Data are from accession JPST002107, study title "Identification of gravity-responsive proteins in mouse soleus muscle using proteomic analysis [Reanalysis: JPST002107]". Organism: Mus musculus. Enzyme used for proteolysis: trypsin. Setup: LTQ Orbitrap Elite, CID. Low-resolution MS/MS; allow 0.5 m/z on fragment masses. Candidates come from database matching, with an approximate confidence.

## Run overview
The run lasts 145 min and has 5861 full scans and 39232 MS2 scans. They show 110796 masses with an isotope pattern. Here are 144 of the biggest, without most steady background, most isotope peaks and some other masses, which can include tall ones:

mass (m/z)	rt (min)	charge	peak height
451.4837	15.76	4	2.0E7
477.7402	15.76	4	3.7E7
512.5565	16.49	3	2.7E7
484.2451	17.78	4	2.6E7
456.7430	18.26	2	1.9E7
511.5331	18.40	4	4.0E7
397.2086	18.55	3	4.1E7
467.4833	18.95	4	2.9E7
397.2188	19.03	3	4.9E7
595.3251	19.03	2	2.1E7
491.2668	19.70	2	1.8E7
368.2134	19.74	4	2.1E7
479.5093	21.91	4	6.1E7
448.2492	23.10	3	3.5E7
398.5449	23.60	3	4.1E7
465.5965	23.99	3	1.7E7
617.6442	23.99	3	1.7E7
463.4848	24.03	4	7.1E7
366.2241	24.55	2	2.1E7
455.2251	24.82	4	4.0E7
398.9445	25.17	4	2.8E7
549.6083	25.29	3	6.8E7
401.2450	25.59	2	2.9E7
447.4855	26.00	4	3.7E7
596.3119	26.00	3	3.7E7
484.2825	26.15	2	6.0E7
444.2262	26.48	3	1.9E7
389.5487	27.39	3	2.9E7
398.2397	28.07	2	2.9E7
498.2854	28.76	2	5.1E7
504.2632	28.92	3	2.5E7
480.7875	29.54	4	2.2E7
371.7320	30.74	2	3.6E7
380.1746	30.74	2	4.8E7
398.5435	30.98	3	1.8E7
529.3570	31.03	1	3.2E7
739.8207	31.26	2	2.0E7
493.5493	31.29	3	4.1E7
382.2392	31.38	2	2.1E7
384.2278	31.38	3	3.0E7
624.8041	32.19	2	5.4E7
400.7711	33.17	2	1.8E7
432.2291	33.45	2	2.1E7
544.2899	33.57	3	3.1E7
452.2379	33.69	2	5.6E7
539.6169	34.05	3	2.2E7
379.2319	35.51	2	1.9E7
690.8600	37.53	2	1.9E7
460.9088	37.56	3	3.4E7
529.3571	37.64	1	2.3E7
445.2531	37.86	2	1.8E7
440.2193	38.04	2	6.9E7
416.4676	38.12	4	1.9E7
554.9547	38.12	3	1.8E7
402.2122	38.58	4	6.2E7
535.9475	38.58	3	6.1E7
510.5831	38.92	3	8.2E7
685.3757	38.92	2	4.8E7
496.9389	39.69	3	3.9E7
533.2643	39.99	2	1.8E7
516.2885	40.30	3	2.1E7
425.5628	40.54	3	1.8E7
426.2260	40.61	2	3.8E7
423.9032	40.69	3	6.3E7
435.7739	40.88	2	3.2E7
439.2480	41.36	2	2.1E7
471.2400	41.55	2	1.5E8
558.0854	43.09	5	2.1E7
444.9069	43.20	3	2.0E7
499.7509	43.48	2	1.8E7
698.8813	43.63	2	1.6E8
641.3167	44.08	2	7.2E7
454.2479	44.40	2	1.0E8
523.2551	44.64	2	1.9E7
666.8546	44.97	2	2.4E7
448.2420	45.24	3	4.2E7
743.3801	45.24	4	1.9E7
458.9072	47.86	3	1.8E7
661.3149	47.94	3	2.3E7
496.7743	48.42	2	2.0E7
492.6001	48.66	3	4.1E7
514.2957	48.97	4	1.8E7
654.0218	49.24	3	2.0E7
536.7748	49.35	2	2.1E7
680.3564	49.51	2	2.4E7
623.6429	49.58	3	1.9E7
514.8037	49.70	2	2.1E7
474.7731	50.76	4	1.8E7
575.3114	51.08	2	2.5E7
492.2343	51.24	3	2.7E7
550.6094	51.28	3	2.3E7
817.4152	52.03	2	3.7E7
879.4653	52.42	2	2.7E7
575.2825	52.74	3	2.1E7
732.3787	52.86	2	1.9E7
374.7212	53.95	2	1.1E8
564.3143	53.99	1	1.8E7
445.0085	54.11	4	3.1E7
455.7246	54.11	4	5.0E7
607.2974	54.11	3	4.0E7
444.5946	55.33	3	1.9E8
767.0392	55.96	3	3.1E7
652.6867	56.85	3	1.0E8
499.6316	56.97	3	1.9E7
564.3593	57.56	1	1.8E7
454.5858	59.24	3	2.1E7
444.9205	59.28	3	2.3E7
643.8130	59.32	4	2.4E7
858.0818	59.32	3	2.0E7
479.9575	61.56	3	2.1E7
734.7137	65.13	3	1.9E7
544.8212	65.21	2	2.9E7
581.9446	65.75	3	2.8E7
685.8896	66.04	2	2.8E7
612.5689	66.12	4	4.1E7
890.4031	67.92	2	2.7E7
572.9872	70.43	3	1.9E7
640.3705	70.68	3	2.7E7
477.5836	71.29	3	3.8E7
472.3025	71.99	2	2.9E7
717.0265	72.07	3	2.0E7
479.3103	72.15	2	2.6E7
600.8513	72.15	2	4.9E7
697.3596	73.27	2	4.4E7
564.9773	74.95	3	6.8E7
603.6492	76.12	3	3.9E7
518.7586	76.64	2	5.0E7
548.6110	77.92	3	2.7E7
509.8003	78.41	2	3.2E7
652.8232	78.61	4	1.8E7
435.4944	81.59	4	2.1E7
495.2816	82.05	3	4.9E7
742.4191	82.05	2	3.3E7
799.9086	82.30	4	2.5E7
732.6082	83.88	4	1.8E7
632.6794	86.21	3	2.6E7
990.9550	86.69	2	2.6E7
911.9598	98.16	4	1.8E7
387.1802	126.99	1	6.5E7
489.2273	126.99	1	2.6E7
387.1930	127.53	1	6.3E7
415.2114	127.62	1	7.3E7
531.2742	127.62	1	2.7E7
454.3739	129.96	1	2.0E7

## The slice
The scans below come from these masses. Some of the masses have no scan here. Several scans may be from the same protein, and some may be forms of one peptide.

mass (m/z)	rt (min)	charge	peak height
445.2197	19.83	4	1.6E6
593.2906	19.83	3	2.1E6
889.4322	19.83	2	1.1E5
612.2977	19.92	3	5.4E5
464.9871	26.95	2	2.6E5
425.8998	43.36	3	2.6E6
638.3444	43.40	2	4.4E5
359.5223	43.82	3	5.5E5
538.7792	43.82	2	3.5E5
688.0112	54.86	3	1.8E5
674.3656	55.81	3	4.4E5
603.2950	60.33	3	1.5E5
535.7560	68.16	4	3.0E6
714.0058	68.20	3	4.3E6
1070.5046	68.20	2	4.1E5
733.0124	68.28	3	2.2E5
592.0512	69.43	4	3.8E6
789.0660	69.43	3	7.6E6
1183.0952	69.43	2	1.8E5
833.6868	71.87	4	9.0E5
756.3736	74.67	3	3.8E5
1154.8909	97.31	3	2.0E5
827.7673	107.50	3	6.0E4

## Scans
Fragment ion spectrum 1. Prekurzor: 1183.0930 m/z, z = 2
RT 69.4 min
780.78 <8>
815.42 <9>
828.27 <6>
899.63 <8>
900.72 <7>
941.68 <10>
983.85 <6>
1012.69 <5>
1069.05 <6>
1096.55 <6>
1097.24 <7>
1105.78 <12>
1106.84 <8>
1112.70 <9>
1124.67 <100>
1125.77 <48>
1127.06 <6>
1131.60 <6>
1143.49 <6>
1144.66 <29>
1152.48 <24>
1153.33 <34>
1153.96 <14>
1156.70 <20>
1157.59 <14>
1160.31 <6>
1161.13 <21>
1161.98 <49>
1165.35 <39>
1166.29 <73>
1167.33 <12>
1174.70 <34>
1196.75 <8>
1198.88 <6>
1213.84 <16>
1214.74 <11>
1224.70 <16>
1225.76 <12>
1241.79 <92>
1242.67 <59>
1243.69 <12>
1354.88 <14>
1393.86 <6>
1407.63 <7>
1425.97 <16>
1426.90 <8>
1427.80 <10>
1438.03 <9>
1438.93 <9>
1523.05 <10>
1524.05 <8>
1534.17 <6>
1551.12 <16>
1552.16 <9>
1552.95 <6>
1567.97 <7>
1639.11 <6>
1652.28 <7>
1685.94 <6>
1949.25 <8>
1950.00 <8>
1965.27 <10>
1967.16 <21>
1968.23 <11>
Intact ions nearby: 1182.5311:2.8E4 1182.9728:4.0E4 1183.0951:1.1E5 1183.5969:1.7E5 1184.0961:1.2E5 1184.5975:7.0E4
Best hit: RLETYYNATEPVISFYDKR
How sure: very likely, 90%
Assignments: 1112.70 [b9+], 1124.67 [y9+], 1125.77 [y9+ iso1], 1224.70 [b10-NH3+], 1225.76 [b10-NH3+ iso1], 1241.79 [b10+], 1242.67 [b10+ iso1], 1354.88 [y11+], 1425.97 [y12+], 1426.90 [y12+ iso1], 1685.94 [y14-NH3+], 1949.25 [y16-H2O+], 1967.16 [y16+], 1968.23 [y16+ iso1]

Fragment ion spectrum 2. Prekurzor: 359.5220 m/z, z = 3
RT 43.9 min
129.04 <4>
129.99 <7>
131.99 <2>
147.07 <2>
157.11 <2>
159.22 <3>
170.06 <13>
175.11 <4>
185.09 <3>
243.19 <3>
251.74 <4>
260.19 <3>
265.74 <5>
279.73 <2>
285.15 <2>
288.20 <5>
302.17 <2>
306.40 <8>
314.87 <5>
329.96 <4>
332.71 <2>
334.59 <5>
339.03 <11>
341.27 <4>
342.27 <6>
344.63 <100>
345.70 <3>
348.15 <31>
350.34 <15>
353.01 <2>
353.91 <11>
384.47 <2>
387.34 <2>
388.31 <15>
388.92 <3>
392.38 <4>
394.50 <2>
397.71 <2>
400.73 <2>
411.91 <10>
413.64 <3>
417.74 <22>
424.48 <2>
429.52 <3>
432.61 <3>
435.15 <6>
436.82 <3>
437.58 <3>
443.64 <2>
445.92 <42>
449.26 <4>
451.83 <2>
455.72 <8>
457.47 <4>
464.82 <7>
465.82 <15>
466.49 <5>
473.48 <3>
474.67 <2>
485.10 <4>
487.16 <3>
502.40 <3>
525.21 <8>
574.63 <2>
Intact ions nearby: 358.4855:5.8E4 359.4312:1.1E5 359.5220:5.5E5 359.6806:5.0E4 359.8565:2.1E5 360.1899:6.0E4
Best hit: WDSWNKLK
How sure: near certain, 99%
Assignments: 260.19 [y2+], 344.63 [y5++], 353.91 [p-H2O+++], 388.31 [y3+], 445.92 [y7++], 465.82 [b7++], 502.40 [y4+]

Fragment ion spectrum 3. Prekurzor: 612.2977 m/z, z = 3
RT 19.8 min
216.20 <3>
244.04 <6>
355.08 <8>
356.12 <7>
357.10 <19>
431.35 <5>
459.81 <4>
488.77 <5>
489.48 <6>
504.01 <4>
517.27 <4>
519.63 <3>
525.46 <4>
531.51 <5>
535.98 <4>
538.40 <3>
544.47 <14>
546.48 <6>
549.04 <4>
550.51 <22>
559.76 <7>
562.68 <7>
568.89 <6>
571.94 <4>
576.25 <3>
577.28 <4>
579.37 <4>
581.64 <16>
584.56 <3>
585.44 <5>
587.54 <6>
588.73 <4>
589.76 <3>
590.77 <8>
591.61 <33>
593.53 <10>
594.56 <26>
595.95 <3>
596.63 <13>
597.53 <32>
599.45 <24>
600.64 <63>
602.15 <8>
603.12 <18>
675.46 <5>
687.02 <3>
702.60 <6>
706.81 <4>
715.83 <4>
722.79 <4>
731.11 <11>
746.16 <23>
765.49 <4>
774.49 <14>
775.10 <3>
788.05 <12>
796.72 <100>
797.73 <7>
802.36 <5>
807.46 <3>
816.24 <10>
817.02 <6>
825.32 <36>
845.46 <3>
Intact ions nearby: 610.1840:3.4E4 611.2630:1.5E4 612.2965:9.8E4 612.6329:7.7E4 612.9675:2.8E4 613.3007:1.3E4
Best hit: GETSGRVDDNEETIK(cam)K
How sure: long shot, 35%
Other contenders: GETSGRVDDNEETIKK(cam), long shot, 15%; GETSGRVDDNEE(cam)TIKK, long shot, 10%
Too few site-determining ions to place the modification firmly.
Assignments for the leading candidate: 357.10 [b4-H2O+], 546.48 [y4+], 550.51 [y14+++], 593.53 [y15+++], 675.46 [y5+], 731.11 [y12++], 774.49 [y13++], 802.36 [b8+], 825.32 [y14++]

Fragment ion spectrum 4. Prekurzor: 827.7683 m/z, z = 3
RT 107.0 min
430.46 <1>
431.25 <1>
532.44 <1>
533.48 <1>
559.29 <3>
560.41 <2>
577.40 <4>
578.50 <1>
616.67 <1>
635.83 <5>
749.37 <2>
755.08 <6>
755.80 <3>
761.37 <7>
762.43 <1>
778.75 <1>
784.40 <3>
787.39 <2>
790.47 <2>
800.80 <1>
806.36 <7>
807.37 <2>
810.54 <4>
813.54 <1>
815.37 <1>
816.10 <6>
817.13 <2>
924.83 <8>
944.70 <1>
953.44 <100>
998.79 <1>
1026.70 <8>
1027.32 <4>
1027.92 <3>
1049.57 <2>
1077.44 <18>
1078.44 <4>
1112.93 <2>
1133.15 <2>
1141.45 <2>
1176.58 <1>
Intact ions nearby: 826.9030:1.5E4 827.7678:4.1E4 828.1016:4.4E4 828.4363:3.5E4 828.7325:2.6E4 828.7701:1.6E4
Best hit: LSQTFPNADFAEITK(cam)LATDLTK
How sure: long shot, 10%
Other contenders: LSQTFPNADFAEITKLATD(cam)LTK, long shot, 10%; LSQTFPNAD(cam)FAEITKLATDLTK, long shot, 10%
Too few site-determining ions to place the modification firmly.
Assignments for the leading candidate: 953.44 [y17++ or b17++], 1026.70 [y18++], 1077.44 [y19++]

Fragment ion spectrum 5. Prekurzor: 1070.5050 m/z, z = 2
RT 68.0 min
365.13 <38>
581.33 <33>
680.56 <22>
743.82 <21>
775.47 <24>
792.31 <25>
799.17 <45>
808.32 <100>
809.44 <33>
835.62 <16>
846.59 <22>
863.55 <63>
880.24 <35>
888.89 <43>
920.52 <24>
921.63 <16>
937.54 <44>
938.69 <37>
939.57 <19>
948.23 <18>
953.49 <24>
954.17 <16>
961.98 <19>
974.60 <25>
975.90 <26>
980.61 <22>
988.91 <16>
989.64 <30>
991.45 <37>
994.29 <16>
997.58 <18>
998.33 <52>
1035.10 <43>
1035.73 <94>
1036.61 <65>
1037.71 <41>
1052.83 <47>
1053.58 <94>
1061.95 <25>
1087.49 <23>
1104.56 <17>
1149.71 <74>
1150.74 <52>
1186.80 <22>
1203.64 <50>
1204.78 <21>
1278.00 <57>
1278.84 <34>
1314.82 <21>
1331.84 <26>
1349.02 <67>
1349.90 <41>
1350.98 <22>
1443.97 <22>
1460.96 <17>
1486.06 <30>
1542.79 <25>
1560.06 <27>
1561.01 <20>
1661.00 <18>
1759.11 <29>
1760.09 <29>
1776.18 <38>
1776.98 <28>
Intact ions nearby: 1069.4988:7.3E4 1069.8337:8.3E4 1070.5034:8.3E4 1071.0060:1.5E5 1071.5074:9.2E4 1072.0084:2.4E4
Best hit: C(cam)SYDEHAKLVQEVTDFAK
How sure: near certain, 99%
Assignments: 365.13 [y3+], 581.33 [y5+], 680.56 [y6+], 743.82 [y13++], 792.31 [b6+], 808.32 [y14++], 863.55 [b7+], 920.52 [y8-NH3+], 921.63 [y8-NH3+ iso1], 937.54 [y8+], 961.98 [b16++], 991.45 [b8+], 997.58 [b17++], 1036.61 [y9+], 1037.71 [y9+ iso1], 1087.49 [b9-NH3+], 1104.56 [b9+], 1149.71 [y10+], 1150.74 [y10+ iso1], 1203.64 [b10+], 1204.78 [b10+ iso1], 1331.84 [y12-NH3+], 1349.02 [y12+], 1349.90 [y12+ iso1], 1486.06 [y13+], 1542.79 [b13-NH3+]

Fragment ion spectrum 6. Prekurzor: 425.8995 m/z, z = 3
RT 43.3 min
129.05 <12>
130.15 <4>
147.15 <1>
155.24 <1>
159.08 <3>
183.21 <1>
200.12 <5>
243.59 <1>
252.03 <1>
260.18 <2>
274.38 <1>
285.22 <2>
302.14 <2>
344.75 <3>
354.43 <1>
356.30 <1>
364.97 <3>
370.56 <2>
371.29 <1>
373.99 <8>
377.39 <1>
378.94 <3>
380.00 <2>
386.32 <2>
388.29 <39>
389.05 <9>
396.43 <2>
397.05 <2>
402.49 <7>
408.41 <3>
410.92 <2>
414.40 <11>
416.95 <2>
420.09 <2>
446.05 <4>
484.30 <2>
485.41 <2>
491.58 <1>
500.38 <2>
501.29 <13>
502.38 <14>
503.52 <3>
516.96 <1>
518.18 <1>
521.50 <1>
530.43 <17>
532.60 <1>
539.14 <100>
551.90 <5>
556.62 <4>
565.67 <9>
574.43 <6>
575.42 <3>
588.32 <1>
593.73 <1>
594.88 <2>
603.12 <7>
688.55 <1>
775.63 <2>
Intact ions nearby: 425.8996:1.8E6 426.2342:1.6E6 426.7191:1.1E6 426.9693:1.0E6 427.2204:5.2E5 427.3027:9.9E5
Compared with scan 2, this peptide measures about 199.13 Da heavier. The peaks in common include scan 2's y4+, y5++ and y7++. Shifted by that mass, divided by the ion's charge: that scan's b7++ to 565.67 (b9++ here).
Best hit: AKWDSWNKLK
How sure: near certain, 99%
Assignments: 129.05 [y1-H2O+], 159.08 [Imm-W], 200.12 [b2+], 344.75 [y5++], 386.32 [b3+], 388.29 [y3+ or y6++], 446.05 [y7++], 501.29 [b4+], 502.38 [y4+], 503.52 [y4+ iso1], 539.14 [y8++], 565.67 [b9++], 603.12 [y9++]

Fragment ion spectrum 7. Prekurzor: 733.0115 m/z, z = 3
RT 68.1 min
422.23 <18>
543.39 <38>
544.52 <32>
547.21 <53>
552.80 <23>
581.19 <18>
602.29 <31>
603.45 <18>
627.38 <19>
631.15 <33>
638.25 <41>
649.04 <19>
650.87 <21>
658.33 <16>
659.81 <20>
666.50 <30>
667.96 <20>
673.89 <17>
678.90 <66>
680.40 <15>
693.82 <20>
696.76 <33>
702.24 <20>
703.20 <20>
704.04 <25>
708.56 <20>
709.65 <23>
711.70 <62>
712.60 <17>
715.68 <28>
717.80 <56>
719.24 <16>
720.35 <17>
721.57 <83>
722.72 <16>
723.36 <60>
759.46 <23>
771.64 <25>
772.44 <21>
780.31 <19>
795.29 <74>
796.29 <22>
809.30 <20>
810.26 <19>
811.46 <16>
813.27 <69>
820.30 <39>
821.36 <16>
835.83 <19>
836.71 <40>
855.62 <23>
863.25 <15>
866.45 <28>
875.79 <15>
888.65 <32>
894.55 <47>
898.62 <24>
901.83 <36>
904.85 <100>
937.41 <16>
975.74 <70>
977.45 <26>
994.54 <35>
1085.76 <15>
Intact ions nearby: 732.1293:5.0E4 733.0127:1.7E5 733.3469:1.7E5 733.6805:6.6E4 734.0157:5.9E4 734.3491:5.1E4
Best hit: C(cam)SYDEHAKLVQEVTDFAK(cam)
How sure: toss-up, 40%
Other contenders: C(cam)SYDEHAKLVQE(cam)VTDFAK, long shot, 15%; C(cam)SYDEHAKLVQEVTD(cam)FAK, long shot, 10%
Too few site-determining ions to place the modification firmly.
Assignments for the leading candidate: 422.23 [y3+], 547.21 [y9++], 552.80 [b9++], 602.29 [b10++], 638.25 [y5+], 666.50 [b11++], 667.96 [y11++], 720.35 [y6-NH3+], 780.31 [b13++], 836.71 [y14++], 863.25 [b7+], 866.45 [y7+], 888.65 [b15++], 975.74 [y16++], 977.45 [y8-NH3+], 994.54 [y8+]

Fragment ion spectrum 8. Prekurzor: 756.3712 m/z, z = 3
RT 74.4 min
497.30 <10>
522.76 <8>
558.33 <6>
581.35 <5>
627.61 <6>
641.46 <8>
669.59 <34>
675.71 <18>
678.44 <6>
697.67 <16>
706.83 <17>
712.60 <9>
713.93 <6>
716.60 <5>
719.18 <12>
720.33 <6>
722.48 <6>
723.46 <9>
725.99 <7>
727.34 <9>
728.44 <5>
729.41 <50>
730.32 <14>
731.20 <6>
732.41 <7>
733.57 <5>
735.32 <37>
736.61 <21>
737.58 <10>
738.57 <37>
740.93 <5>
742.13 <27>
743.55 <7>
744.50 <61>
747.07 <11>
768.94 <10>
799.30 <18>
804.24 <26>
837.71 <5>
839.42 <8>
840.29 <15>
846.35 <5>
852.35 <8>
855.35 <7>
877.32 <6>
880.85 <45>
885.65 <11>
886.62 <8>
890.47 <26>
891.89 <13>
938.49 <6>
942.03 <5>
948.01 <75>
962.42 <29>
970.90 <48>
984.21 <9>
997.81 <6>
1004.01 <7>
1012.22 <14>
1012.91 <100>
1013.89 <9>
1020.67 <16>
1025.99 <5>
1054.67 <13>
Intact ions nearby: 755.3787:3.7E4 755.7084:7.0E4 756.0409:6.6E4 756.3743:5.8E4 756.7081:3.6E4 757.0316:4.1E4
Best hit: unassigned

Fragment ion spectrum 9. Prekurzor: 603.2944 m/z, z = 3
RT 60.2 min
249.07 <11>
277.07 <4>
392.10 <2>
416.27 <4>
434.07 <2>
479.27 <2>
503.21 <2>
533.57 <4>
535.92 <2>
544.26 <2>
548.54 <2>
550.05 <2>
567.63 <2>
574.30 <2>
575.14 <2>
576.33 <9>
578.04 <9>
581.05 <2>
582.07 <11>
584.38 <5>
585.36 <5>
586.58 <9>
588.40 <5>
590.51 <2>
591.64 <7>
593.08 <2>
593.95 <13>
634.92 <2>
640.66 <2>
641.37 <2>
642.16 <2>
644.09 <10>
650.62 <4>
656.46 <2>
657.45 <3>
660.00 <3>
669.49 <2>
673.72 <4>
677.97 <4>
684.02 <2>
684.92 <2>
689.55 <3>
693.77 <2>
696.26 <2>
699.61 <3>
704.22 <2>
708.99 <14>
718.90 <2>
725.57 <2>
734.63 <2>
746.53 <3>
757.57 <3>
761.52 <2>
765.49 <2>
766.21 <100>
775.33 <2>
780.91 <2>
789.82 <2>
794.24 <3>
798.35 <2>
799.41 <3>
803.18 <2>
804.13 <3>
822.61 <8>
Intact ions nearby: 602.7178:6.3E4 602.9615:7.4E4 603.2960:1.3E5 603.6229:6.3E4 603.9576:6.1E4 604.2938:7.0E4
Best hit: unassigned

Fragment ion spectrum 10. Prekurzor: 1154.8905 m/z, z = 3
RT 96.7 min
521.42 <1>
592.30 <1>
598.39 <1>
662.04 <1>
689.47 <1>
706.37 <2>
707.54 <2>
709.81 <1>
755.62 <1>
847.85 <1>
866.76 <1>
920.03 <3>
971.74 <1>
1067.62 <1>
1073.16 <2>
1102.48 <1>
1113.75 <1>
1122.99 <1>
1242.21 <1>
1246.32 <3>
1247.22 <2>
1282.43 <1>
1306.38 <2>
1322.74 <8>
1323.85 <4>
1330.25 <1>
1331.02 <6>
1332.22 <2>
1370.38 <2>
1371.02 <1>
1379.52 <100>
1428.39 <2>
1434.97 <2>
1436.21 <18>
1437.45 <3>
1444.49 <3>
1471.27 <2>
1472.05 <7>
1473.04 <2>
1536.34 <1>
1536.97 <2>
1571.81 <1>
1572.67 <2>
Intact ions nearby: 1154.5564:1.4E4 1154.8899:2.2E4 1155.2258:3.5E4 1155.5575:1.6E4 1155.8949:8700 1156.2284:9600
Best hit: C(cam)C(cam)AEANPPAC(cam)YGTVLAEFQPLVEEPK(cm)NLVK
How sure: long shot, 30%
Assignments: 706.37 [b6+], 920.03 [y24+++], 1331.02 [y23++], 1370.38 [y24-H2O++], 1379.52 [y24++], 1434.97 [y12-NH3+], 1436.21 [y25++], 1472.05 [y26++]

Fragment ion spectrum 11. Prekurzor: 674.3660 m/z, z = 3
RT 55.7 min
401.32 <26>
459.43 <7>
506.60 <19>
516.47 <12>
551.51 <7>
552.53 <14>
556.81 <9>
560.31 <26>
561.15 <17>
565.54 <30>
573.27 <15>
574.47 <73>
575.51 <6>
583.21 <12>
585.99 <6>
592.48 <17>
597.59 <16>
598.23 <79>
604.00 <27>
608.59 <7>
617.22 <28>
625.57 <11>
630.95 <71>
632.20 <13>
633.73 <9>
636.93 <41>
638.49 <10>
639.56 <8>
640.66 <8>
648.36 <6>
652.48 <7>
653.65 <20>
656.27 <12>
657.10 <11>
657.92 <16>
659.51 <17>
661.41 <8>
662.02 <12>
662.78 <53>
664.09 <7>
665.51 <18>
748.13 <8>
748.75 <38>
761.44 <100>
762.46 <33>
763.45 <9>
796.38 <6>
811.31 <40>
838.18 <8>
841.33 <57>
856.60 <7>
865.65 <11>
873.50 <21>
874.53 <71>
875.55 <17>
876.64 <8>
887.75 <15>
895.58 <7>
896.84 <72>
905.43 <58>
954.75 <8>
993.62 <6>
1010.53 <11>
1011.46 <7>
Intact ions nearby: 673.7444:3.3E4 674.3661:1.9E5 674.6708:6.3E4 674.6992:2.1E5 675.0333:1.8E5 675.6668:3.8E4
Best hit: IVQK(cam)YGYTHLSTGDLLR
How sure: likely, 65%
Other contenders: (cam)-IVQKYGYTHLSTGDLLR, long shot, 5%
Too few site-determining ions to place the modification firmly.
Assignments for the leading candidate: 401.32 [y3+], 506.60 [y9++], 516.47 [y4+], 556.81 [y10++], 565.54 [b9-H2O++], 573.27 [y5+], 574.47 [b9++], 604.00 [y15+++], 630.95 [b10++], 636.93 [y16+++], 638.49 [y11++], 665.51 [b11-H2O++], 748.75 [y13++], 761.44 [y7+], 762.46 [y7+ iso1], 811.31 [b14++], 841.33 [y14++], 856.60 [y8-H2O+], 874.53 [y8+], 875.55 [y8+ iso1], 905.43 [y15++], 954.75 [y16++], 1010.53 [b8+]

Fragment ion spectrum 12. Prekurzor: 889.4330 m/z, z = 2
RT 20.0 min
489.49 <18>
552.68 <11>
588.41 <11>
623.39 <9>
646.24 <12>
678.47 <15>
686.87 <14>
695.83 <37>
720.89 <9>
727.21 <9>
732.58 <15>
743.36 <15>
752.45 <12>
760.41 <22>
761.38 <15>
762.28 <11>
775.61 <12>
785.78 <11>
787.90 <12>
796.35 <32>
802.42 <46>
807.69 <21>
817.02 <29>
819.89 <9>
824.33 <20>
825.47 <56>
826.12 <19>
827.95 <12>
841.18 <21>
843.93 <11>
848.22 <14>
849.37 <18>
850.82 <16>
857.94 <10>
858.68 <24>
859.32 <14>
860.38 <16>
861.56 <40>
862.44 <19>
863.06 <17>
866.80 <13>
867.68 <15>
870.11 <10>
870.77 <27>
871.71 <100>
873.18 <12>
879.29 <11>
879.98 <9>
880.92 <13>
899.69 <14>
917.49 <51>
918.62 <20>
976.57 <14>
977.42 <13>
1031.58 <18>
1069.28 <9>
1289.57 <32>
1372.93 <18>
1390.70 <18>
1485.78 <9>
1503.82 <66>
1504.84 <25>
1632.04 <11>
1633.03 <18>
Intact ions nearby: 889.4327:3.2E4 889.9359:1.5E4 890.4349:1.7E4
Best hit: GETSGRVDDNEETIKK
How sure: near certain, 99%
Assignments: 489.49 [y4+], 588.41 [b6+], 695.83 [b13++], 752.45 [b14++], 796.35 [y14++], 802.42 [b8+], 861.56 [y7+], 862.44 [y7+ iso1], 917.49 [b9+], 918.62 [b9+ iso1], 976.57 [y8+], 1031.58 [b10+], 1289.57 [b12+], 1390.70 [b13+], 1485.78 [b14-H2O+], 1503.82 [b14+], 1504.84 [b14+ iso1]

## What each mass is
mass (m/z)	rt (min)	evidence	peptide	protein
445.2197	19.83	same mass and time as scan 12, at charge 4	GETSGRVDDNEETIKK	Ak1
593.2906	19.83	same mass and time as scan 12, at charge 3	GETSGRVDDNEETIKK	Ak1
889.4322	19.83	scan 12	GETSGRVDDNEETIKK	Ak1
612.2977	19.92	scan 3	GETSGRVDDNEETIK(cam)K (only a guess)	Ak1, if the peptide is right
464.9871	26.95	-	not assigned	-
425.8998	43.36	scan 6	AKWDSWNKLK	Dbi
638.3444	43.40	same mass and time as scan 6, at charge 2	AKWDSWNKLK	Dbi
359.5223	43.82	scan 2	WDSWNKLK	Dbi
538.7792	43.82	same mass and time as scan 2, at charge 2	WDSWNKLK	Dbi
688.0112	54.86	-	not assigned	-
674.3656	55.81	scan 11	IVQK(cam)YGYTHLSTGDLLR (uncertain)	Ak1, if the peptide is right
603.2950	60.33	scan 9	not assigned	-
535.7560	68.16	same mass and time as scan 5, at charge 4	C(cam)SYDEHAKLVQEVTDFAK	Alb
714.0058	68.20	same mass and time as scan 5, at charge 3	C(cam)SYDEHAKLVQEVTDFAK	Alb
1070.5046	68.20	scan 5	C(cam)SYDEHAKLVQEVTDFAK	Alb
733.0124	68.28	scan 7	C(cam)SYDEHAKLVQEVTDFAK(cam) (only a guess)	Alb, if the peptide is right
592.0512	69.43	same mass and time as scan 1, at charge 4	RLETYYNATEPVISFYDKR	Ak1
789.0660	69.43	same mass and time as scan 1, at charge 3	RLETYYNATEPVISFYDKR	Ak1
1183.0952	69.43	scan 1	RLETYYNATEPVISFYDKR	Ak1
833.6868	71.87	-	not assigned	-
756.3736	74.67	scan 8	not assigned	-
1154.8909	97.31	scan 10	C(cam)C(cam)AEANPPAC(cam)YGTVLAEFQPLVEEPK(cm)NLVK (only a guess)	Alb, if the peptide is right
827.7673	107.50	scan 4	LSQTFPNADFAEITK(cam)LATDLTK (only a guess)	Alb, if the peptide is right

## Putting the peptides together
- Scans 1 and 12: 2 peptides of Adenylate kinase isoenzyme 1 (Ak1, Q9R0Y5). These scans cover residues 133-167 of its 194 residues. Scans 3 and 11 may belong here too.
- Scans 2 and 6: 2 peptides of Acyl-CoA-binding protein (Dbi, P31786). These scans cover residues 54-63 of its 87 residues.